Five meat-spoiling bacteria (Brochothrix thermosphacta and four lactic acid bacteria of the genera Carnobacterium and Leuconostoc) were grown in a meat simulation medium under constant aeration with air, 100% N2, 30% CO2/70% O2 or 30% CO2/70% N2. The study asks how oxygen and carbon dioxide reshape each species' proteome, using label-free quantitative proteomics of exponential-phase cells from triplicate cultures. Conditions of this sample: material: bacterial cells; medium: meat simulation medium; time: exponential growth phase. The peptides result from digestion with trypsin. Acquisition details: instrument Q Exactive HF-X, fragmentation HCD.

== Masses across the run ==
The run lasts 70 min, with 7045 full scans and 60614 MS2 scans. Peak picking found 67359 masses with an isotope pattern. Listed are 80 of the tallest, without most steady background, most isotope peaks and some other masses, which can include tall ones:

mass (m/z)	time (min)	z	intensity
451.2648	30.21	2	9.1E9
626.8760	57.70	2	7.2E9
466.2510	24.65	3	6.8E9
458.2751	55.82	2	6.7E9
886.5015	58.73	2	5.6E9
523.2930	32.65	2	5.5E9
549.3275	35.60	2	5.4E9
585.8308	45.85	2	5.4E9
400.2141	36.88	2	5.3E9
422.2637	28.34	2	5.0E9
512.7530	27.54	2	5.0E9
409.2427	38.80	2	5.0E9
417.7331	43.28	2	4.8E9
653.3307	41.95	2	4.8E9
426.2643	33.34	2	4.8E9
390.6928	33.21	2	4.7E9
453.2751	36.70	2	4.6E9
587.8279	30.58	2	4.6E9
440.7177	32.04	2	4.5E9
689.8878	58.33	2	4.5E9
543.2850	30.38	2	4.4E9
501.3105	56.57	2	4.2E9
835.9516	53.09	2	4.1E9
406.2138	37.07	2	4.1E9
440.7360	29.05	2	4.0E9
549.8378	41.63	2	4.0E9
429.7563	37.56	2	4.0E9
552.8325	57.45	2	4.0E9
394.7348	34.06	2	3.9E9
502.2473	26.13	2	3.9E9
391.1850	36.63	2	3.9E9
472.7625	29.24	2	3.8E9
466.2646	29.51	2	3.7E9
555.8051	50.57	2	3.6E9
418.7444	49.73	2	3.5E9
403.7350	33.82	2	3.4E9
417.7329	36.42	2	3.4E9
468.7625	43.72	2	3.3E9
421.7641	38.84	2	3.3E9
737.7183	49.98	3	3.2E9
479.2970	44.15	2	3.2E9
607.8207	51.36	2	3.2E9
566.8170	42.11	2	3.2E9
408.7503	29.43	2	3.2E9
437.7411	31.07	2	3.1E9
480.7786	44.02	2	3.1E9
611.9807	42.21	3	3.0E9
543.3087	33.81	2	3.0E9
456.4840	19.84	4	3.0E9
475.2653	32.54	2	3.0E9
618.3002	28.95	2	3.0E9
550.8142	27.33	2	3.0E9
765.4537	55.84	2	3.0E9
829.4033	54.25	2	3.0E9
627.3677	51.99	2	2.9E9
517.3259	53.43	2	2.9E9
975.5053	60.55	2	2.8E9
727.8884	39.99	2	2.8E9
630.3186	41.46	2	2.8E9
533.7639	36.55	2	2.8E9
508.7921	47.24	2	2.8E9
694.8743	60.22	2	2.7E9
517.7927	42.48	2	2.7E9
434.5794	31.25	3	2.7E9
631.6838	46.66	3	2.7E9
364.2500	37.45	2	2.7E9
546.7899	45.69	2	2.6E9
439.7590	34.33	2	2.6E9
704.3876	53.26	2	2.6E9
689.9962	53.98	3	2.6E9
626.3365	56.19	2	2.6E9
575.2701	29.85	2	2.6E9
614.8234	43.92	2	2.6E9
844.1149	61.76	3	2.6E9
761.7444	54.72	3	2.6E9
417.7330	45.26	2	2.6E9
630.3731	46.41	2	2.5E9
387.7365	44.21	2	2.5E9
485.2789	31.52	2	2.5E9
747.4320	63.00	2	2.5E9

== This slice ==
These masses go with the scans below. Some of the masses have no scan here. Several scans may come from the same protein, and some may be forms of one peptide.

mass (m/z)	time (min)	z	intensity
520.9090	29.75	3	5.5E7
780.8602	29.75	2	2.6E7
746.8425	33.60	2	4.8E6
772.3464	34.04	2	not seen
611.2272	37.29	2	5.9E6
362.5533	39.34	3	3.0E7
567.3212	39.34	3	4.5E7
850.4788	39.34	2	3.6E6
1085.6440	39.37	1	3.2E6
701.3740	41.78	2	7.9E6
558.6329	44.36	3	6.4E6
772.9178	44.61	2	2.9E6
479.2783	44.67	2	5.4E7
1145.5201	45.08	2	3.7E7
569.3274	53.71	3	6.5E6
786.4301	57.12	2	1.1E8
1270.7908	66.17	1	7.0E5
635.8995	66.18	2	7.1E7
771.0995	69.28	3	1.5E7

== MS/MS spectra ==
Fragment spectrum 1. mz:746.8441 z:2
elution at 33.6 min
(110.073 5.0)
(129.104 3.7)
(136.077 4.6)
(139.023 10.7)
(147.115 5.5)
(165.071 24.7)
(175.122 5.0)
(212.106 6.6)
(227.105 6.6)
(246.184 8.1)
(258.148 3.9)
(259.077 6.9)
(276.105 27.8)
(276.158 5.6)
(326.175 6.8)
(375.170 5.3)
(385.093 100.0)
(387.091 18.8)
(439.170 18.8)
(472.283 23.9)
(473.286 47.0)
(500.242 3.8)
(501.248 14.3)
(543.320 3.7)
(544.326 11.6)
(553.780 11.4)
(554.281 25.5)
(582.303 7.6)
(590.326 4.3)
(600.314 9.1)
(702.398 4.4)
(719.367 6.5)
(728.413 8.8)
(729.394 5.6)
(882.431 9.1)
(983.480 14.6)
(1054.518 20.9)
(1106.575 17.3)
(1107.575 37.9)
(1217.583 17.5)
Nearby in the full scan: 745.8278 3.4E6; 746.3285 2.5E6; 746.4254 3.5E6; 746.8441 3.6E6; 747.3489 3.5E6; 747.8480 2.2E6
Peak labels: 147.12 y1 | 276.16 y2 | 590.33 y5 | 719.37 y6 | 882.43 y7 | 983.48 y8 | 1054.52 y9 | 1217.58 y10 | 276.11 b2 | 439.17 b3 | 129.10 y1-H2O | 258.15 y2-H2O | 212.11 b2-CH4SO | 259.08 b2-NH3 | 375.17 b3-CH4SO | 136.08 imm. Y
First choice: M(ox)QYATYENTVEK, very strong

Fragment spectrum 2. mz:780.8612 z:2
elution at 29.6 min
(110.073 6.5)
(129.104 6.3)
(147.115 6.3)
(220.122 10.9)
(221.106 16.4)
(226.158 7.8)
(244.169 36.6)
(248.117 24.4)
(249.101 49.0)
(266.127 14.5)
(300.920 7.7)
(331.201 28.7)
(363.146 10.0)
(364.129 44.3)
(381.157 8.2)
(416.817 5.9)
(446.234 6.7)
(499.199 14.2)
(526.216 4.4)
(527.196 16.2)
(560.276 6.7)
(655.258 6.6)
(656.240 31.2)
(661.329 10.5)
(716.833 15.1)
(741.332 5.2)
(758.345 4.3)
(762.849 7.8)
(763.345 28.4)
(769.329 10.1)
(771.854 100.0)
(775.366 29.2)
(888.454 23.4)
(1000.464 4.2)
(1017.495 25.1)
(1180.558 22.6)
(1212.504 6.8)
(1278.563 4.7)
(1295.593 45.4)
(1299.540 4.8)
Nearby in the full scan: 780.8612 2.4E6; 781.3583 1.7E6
Peak labels: 147.12 y1 | 244.17 y2 | 331.20 y3 | 446.23 y4 | 560.28 y5 | 661.33 y6 | 775.37 y7 | 888.45 y8 | 1017.50 y9 | 1180.56 y10 | 1295.59 y11 | 716.83 y12++ | 266.13 b2 | 381.16 b3 | 129.10 y1-H2O | 226.16 y2-H2O | 758.35 y7-NH3 | 1000.46 y9-NH3 | 1278.56 y11-NH3 | 248.12 b2-H2O | 249.10 b2-NH3 | 363.15 b3-H2O | 364.13 b3-NH3 | 526.22 b4-H2O | 527.20 b4-NH3 | 655.26 b5-H2O | 656.24 b5-NH3 | 769.33 b6-NH3 | 1212.50 b10-H2O | 1299.54 b11-H2O | 771.85 parent-H2O++ | 110.07 imm. H
First choice: QHDYEINTNDSPK, very strong

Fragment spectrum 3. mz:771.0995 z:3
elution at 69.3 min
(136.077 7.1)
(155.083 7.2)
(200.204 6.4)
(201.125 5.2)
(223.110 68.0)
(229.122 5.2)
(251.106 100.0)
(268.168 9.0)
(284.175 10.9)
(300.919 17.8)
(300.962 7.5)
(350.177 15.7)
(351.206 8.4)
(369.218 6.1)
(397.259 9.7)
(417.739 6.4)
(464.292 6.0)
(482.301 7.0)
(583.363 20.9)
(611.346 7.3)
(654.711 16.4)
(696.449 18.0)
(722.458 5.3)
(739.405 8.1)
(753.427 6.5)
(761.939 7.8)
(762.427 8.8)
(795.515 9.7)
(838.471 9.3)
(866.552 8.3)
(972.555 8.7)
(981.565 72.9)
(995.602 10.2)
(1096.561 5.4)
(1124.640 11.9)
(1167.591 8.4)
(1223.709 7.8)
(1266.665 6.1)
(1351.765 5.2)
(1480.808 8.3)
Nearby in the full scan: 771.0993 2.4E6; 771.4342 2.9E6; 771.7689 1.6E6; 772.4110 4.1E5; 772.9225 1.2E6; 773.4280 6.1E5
Peak labels: 284.18 y2 | 397.26 y3 | 583.36 y5 | 696.45 y6 | 795.52 y7 | 866.55 y8 | 995.60 y9 | 1124.64 y10 | 1223.71 y11 | 1351.77 y12 | 1480.81 y13 | 981.57 y18++ | 654.71 y18+++ | 251.11 b2 | 350.18 b3 | 972.56 y18-H2O++ | 223.11 a2 | 155.08 int(PG) | 201.13 int(IS) | 229.12 int(VE) | 268.17 int(PGL) | 369.22 int(PGLT) | 482.30 int(PGLTI) | 611.35 int(PGLTIE) | 136.08 imm. Y
First choice: SYVPGLTIEQVEEAVISVLHK, very strong

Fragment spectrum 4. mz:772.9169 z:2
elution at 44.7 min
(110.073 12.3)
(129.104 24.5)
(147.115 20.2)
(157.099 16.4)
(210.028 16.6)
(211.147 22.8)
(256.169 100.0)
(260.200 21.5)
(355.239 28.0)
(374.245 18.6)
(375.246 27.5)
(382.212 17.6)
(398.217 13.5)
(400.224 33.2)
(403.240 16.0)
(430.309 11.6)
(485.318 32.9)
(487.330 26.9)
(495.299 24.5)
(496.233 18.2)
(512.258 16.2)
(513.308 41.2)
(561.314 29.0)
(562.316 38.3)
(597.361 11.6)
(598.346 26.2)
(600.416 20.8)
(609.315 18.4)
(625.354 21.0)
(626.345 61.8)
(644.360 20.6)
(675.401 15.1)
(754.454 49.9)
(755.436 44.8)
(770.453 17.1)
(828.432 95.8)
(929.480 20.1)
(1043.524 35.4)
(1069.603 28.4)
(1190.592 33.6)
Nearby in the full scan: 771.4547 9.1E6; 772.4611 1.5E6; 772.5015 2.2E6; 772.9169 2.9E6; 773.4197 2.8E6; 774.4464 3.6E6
Peak labels: 147.12 y1 | 828.43 y9 | 929.48 y10 | 1190.59 y12 | 157.10 b2 | 256.17 b3 | 355.24 b4 | 1043.52 b11 | 598.35 b6-H2O | 129.10 a2
First choice: GVVVFNTPGGN(deam)ANAVK, weak or GVVVFNTPGGNAN(deam)AVK, very weak
Positional isomers that this scan does not fully resolve.

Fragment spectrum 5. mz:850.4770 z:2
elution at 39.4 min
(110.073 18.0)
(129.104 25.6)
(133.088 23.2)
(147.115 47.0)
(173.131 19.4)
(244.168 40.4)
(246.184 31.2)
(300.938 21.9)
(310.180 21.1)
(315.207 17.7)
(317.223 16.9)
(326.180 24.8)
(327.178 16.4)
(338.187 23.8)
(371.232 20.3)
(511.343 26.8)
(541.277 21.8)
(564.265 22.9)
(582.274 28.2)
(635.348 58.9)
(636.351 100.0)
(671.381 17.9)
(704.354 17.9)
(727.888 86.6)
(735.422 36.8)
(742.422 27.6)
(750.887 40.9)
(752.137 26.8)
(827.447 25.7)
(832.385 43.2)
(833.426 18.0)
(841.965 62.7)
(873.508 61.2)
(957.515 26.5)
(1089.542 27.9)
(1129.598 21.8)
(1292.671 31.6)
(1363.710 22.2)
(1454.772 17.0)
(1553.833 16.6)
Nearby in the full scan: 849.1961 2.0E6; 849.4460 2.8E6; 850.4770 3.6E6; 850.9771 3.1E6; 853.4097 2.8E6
Peak labels: 147.12 y1 | 246.18 y2 | 317.22 y3 | 827.45 y9 | 511.34 b5 | 873.51 b8 | 635.35 b13++ | 1454.77 b15 | 727.89 b15++ | 1553.83 b16 | 129.10 y1-H2O | 841.97 parent-NH3++
First choice: RGVVVFNTPGGNANAVK, strong

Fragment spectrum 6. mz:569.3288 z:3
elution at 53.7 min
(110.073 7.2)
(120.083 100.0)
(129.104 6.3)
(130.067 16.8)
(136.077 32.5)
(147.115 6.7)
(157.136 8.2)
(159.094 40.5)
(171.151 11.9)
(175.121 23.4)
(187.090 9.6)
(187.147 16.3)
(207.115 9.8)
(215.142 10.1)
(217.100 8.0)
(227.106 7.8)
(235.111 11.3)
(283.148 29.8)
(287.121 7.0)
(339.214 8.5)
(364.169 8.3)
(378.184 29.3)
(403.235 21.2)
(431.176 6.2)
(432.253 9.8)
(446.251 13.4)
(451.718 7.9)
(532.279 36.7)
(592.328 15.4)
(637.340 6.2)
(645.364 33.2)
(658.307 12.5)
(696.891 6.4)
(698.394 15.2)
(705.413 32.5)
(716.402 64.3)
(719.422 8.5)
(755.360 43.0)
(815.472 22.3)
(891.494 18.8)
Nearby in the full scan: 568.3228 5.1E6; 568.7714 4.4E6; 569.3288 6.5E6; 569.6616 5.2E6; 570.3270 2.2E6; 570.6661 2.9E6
Peak labels: 175.12 y1 | 403.24 y3 | 532.28 y4 | 645.36 y5 | 716.40 y6 | 815.47 y7 | 592.33 b5 | 705.41 b6 | 891.49 b7 | 446.25 b7++ | 698.39 y6-H2O | 171.15 a2 | 110.07 imm. H | 159.09 imm. W
First choice: VVQHQIWVALELDR, strong

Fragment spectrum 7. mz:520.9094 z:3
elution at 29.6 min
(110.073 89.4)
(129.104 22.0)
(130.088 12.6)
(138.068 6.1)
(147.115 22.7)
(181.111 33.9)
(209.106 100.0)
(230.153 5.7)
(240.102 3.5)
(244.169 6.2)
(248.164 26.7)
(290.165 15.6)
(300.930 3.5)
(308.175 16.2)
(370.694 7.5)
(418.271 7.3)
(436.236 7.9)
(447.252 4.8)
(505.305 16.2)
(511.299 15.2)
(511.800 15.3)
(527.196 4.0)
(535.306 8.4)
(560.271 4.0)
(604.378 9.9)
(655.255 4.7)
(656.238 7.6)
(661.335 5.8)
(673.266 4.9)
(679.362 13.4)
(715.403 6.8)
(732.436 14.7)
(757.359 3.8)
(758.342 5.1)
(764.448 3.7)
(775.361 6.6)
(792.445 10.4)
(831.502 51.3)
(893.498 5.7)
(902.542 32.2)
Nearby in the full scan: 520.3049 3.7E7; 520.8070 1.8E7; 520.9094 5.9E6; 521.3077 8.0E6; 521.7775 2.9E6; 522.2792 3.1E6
Same neutral mass as scan 2, in a different charge state and at about the same time. Shared peaks include scan 2's y1, y2, y5 and y7.
Peak labels: 147.12 y1 | 244.17 y2 | 560.27 y5 | 775.36 y7 | 673.27 b5 | 129.10 y1-H2O | 130.09 y1-NH3 | 757.36 y7-H2O | 758.34 y7-NH3 | 527.20 b4-NH3 | 655.26 b5-H2O | 656.24 b5-NH3 | 110.07 imm. H
First choice: QHDYEINTNDSPK, strong
Likely interfering peptide: HAVQVSGLTK (2+, m/z 520.31): 209.11 b2 | 248.16 y2 | 308.18 b3 | 418.27 y4 | 436.24 b4 | 505.31 y5 | 535.31 b5 | 604.38 y6 | 679.36 b7 | 732.44 y7 | 792.45 b8 | 831.50 y8 | 893.50 b9 | 902.54 y9

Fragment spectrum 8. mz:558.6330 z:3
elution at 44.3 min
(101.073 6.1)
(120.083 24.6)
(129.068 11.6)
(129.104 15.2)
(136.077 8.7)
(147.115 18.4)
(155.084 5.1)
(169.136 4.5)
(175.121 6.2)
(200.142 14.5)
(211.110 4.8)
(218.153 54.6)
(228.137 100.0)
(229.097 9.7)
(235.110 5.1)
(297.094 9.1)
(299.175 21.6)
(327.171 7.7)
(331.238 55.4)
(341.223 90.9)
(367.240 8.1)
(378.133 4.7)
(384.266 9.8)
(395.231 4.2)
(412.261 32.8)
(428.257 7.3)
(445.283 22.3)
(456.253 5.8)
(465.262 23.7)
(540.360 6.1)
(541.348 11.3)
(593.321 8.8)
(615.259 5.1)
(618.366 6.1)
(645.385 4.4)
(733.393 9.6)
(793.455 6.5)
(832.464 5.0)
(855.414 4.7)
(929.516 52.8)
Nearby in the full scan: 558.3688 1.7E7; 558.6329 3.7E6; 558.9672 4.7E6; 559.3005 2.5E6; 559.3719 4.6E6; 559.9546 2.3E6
Peak labels: 175.12 y1 | 618.37 y5 | 733.39 y6 | 832.46 y7 | 929.52 y8 | 465.26 y8++ | 129.07 b2 | 456.25 y8-H2O++ | 615.26 b7-NH3 | 101.07 a2 | 120.08 imm. F
First choice: AGAGFNNIPVDDLSKR, strong

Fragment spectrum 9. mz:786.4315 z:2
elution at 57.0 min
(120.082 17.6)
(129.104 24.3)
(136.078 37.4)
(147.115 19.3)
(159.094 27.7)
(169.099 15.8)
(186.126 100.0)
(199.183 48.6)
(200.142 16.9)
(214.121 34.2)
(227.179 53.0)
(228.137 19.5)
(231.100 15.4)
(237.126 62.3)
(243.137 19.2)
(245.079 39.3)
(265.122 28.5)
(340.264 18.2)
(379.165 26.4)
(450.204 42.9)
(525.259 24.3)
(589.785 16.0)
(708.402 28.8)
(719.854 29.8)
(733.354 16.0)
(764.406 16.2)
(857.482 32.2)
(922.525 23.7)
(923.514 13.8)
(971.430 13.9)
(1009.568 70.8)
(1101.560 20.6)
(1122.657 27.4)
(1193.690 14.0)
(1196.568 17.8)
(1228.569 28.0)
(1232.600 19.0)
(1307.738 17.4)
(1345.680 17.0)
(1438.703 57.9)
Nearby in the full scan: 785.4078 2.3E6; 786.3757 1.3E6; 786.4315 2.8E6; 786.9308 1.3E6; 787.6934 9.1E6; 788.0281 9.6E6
Peak labels: 147.12 y1 | 708.40 y6 | 1009.57 y9 | 1122.66 y10 | 1193.69 y11 | 1307.74 y12 | 265.12 b2 | 379.17 b3 | 450.20 b4 | 129.10 y1-H2O | 733.35 b7-H2O | 237.13 a2 | 136.08 imm. Y
First choice: TYNAISTIGLDYLK, very strong

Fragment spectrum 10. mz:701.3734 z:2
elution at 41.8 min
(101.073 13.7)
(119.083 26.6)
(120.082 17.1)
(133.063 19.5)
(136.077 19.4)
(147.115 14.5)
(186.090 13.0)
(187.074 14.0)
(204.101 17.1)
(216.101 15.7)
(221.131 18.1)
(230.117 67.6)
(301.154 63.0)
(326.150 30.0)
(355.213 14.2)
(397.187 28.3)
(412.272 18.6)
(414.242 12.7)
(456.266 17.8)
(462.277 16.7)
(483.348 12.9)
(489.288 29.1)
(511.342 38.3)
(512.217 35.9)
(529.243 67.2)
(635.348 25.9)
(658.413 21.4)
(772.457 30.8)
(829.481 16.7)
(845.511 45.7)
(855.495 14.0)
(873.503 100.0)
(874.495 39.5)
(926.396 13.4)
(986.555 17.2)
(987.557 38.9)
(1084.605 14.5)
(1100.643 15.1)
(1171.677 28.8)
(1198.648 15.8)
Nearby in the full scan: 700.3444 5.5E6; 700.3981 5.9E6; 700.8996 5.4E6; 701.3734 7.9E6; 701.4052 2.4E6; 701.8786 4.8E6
Against scan 5, the neutral mass is about 298.21 Da lighter. Recurring here: that scan's b5, b8 and b13++. Moved by the same mass: scan 5's y9 to 529.24 (y6 here).
Peak labels: 133.06 y1 | 204.10 y2 | 529.24 y6 | 412.27 b4 | 511.34 b5 | 658.41 b6 | 772.46 b7 | 873.50 b8 | 1084.61 b11 | 1198.65 b12 | 635.35 b13++ | 186.09 y2-H2O | 187.07 y2-NH3 | 512.22 y6-NH3 | 855.50 b8-H2O | 483.35 a5 | 845.51 a8 | 216.10 int(NT) | 326.15 int(PGGN) | 397.19 int(PGGNA) | 120.08 imm. F
First choice: RGVVVFNTPGGNAN, very strong

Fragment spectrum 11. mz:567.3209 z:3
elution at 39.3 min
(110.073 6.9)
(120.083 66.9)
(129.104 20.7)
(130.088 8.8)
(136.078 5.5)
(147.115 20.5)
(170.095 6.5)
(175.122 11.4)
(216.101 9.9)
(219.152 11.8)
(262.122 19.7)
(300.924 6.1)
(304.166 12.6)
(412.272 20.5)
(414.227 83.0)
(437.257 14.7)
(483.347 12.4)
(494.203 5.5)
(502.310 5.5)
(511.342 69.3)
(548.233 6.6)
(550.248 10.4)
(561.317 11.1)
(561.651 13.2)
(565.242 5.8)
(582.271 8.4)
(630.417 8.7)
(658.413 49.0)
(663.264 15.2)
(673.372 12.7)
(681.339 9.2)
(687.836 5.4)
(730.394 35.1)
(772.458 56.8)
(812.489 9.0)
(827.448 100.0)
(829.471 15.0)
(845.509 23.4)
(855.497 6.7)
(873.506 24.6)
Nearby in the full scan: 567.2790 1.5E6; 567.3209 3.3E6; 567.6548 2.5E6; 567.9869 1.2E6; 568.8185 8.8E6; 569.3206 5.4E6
Same neutral mass as scan 5, at another charge and at about the same time. Recurring here: that scan's b5, b8, y1 and y9.
Peak labels: 147.12 y1 | 502.31 y5 | 673.37 y7 | 730.39 y8 | 827.45 y9 | 414.23 y9++ | 412.27 b4 | 511.34 b5 | 658.41 b6 | 772.46 b7 | 873.51 b8 | 437.26 b8++ | 129.10 y1-H2O | 130.09 y1-NH3 | 855.50 b8-H2O | 483.35 a5 | 630.42 a6 | 845.51 a8 | 561.32 parent-H2O+++ | 216.10 int(NT) | 262.12 int(FN) | 120.08 imm. F | 561.65 parent-H2O+++ isotope
First choice: RGVVVFNTPGGNANAVK, very strong

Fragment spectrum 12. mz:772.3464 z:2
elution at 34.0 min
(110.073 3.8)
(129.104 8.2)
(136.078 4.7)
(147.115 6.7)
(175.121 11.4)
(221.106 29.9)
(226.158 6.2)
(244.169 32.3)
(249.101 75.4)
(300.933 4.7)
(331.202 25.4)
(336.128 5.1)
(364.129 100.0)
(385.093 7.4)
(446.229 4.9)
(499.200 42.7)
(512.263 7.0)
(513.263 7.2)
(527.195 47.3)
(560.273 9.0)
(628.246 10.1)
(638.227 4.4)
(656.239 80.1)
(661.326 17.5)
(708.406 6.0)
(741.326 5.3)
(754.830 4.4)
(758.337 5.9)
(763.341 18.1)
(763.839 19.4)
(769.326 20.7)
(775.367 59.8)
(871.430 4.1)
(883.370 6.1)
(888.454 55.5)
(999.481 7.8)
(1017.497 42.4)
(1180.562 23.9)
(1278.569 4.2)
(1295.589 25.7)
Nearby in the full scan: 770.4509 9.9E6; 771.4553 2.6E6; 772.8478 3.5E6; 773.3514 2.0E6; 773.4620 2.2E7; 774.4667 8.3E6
Against scan 7, the neutral mass is about 17.03 Da lighter. Recurring here: scan 7's y1, y2, y5 and y7. Shifted by that mass: scan 7's b5 to 656.24.
Peak labels: 147.12 y1 | 244.17 y2 | 331.20 y3 | 446.23 y4 | 560.27 y5 | 661.33 y6 | 775.37 y7 | 888.45 y8 | 1017.50 y9 | 1180.56 y10 | 1295.59 y11 | 249.10 b2 | 364.13 b3 | 527.20 b4 | 656.24 b5 | 769.33 b6 | 883.37 b7 | 129.10 y1-H2O | 226.16 y2-H2O | 758.34 y7-NH3 | 871.43 y8-NH3 | 999.48 y9-H2O | 1278.57 y11-NH3 | 638.23 b5-H2O | 221.11 a2 | 499.20 a4 | 628.25 a5 | 741.33 a6 | 763.34 parent-H2O++ | 763.84 parent-NH3++ | 110.07 imm. H | 136.08 imm. Y
First choice: (pyro)-QHDYEINTNDSPK, very strong

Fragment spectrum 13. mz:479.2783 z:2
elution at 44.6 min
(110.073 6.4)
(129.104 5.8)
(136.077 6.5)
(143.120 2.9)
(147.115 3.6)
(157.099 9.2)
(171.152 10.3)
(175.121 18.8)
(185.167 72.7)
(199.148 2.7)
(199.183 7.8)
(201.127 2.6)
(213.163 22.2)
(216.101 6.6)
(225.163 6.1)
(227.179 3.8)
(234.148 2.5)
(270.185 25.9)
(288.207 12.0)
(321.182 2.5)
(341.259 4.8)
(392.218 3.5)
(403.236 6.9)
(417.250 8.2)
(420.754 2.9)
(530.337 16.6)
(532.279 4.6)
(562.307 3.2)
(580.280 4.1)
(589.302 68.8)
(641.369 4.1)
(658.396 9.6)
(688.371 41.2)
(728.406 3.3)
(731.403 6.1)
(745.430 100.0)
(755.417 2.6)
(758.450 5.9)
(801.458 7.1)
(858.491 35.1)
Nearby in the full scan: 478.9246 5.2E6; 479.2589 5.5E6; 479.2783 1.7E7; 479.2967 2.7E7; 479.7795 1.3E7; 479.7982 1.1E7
Peak labels: 175.12 y1 | 403.24 y3 | 532.28 y4 | 589.30 y5 | 688.37 y6 | 801.46 y7 | 157.10 b2 | 270.19 b3 | 129.10 a2
First choice: VGLVGELDR, very strong
Likely interfering peptide: VLSQLELR (2+, m/z 479.30): 213.16 b2 | 288.21 y2 | 417.25 y3 | 530.34 y4 | 658.40 y5 | 745.43 y6

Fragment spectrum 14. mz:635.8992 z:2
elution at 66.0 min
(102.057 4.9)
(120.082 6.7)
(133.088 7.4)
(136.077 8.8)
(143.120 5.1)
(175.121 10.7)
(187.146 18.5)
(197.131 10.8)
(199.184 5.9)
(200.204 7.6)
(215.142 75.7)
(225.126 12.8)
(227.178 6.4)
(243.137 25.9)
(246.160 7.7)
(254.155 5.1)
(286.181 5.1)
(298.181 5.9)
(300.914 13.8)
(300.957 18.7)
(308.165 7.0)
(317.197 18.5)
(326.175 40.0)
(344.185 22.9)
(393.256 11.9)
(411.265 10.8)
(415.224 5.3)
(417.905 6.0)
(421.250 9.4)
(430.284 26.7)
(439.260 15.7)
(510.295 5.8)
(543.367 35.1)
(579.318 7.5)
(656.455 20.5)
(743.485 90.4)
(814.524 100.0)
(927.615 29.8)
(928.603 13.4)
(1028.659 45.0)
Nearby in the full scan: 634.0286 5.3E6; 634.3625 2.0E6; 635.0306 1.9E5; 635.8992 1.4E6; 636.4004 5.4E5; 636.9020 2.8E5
Peak labels: 175.12 y1 | 246.16 y2 | 317.20 y3 | 430.28 y4 | 543.37 y5 | 656.46 y6 | 743.49 y7 | 814.52 y8 | 927.62 y9 | 1028.66 y10 | 243.14 b2 | 344.19 b3 | 225.13 b2-H2O | 326.18 b3-H2O | 439.26 b4-H2O | 510.30 b5-H2O | 102.06 a1 | 215.14 a2 | 199.18 int(LI-CO) | 227.18 int(LI) | 286.18 int(TLA)
First choice: ELTLASLILAAR, very strong

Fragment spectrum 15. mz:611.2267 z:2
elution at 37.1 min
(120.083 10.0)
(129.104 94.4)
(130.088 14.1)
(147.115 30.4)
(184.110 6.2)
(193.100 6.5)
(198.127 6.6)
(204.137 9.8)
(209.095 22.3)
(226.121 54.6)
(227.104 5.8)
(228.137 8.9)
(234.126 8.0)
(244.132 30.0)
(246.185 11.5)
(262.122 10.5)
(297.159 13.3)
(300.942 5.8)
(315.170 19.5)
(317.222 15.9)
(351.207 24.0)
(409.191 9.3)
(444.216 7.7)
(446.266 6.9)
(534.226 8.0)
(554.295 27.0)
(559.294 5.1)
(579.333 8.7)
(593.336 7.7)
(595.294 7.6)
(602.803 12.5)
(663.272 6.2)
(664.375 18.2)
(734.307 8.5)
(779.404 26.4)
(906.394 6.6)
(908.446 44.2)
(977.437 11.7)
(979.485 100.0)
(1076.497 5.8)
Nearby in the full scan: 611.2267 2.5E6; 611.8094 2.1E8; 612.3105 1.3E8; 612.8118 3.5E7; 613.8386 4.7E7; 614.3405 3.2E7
Peak labels: none made
First choice: no confident match

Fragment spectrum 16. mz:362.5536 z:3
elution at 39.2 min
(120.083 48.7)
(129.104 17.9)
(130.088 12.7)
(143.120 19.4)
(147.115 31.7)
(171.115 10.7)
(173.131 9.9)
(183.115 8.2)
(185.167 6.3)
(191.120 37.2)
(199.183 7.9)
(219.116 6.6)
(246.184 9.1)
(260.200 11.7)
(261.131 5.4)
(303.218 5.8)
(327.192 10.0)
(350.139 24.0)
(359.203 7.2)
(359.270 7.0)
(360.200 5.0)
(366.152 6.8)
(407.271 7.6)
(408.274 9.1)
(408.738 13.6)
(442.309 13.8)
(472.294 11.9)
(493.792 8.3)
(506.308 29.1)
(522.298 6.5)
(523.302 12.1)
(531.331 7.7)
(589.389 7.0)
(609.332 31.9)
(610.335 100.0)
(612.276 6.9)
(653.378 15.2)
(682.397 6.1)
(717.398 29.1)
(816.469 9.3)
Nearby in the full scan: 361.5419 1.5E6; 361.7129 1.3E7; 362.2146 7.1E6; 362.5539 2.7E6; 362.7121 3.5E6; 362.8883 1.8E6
Relative to scan 13, this peptide measures about 128.10 Da heavier. Shifted by that mass: scan 13's y1 to 303.22 (y2 here), y3 to 531.33 (y4 here), y5 to 717.40 (y6 here), y6 to 816.47 (y7 here).
Peak labels: 147.12 y1 | 303.22 y2 | 531.33 y4 | 717.40 y6 | 359.20 y6++ | 816.47 y7 | 408.74 y7++ | 493.79 y9++ | 130.09 y1-NH3 | 129.10 a2
First choice: VGLVGELDRK, very strong

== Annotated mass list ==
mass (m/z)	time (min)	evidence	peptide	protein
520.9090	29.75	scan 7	QHDYEINTNDSPK	D-3-phosphoglycerate dehydrogenase (A0A9Q3XTQ0)
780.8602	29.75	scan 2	QHDYEINTNDSPK	D-3-phosphoglycerate dehydrogenase (A0A9Q3XTQ0)
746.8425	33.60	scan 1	M(ox)QYATYENTVEK	Low temperature requirement C protein (A0A9Q3XS95)
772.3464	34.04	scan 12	(pyro)-QHDYEINTNDSPK	D-3-phosphoglycerate dehydrogenase (A0A9Q3XTQ0)
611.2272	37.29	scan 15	unknown	-
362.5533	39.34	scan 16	VGLVGELDRK	Low temperature requirement C protein (A0A9Q3XS95)
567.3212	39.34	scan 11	RGVVVFNTPGGNANAVK	D-3-phosphoglycerate dehydrogenase (A0A9Q3XTQ0)
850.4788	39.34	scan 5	RGVVVFNTPGGNANAVK	D-3-phosphoglycerate dehydrogenase (A0A9Q3XTQ0)
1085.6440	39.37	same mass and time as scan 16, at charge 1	VGLVGELDRK	Low temperature requirement C protein (A0A9Q3XS95)
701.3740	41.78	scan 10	RGVVVFNTPGGNAN	D-3-phosphoglycerate dehydrogenase (A0A9Q3XTQ0)
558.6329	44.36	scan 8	AGAGFNNIPVDDLSKR	D-3-phosphoglycerate dehydrogenase (A0A9Q3XTQ0)
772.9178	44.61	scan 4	GVVVFNTPGGN(deam)ANAVK (site uncertain)	D-3-phosphoglycerate dehydrogenase (A0A9Q3XTQ0)
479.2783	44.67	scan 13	VGLVGELDR	Low temperature requirement C protein (A0A9Q3XS95)
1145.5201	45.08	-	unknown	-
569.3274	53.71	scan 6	VVQHQIWVALELDR	Low temperature requirement C protein (A0A9Q3XS95)
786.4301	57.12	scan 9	TYNAISTIGLDYLK	D-3-phosphoglycerate dehydrogenase (A0A9Q3XTQ0)
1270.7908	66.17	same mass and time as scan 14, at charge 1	ELTLASLILAAR	D-3-phosphoglycerate dehydrogenase (A0A9Q3XTQ0)
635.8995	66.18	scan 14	ELTLASLILAAR	D-3-phosphoglycerate dehydrogenase (A0A9Q3XTQ0)
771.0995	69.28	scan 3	SYVPGLTIEQVEEAVISVLHK	Low temperature requirement C protein (A0A9Q3XS95)

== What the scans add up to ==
- Scans 1, 3, 6, 13 and 16: 5 peptides of Low temperature requirement C protein (C122C_1408, A0A9Q3XS95). These scans cover residues 1-12, 33-53, 55-68 and 120-129 of its 172 residues.
- Scans 2, 4, 5, 7, 8, 9, 10, 11, 12 and 14: 7 peptides of D-3-phosphoglycerate dehydrogenase (KIJ12_08425, A0A9Q3XTQ0). These scans cover residues 6-32 and 56-99 of its 392 residues.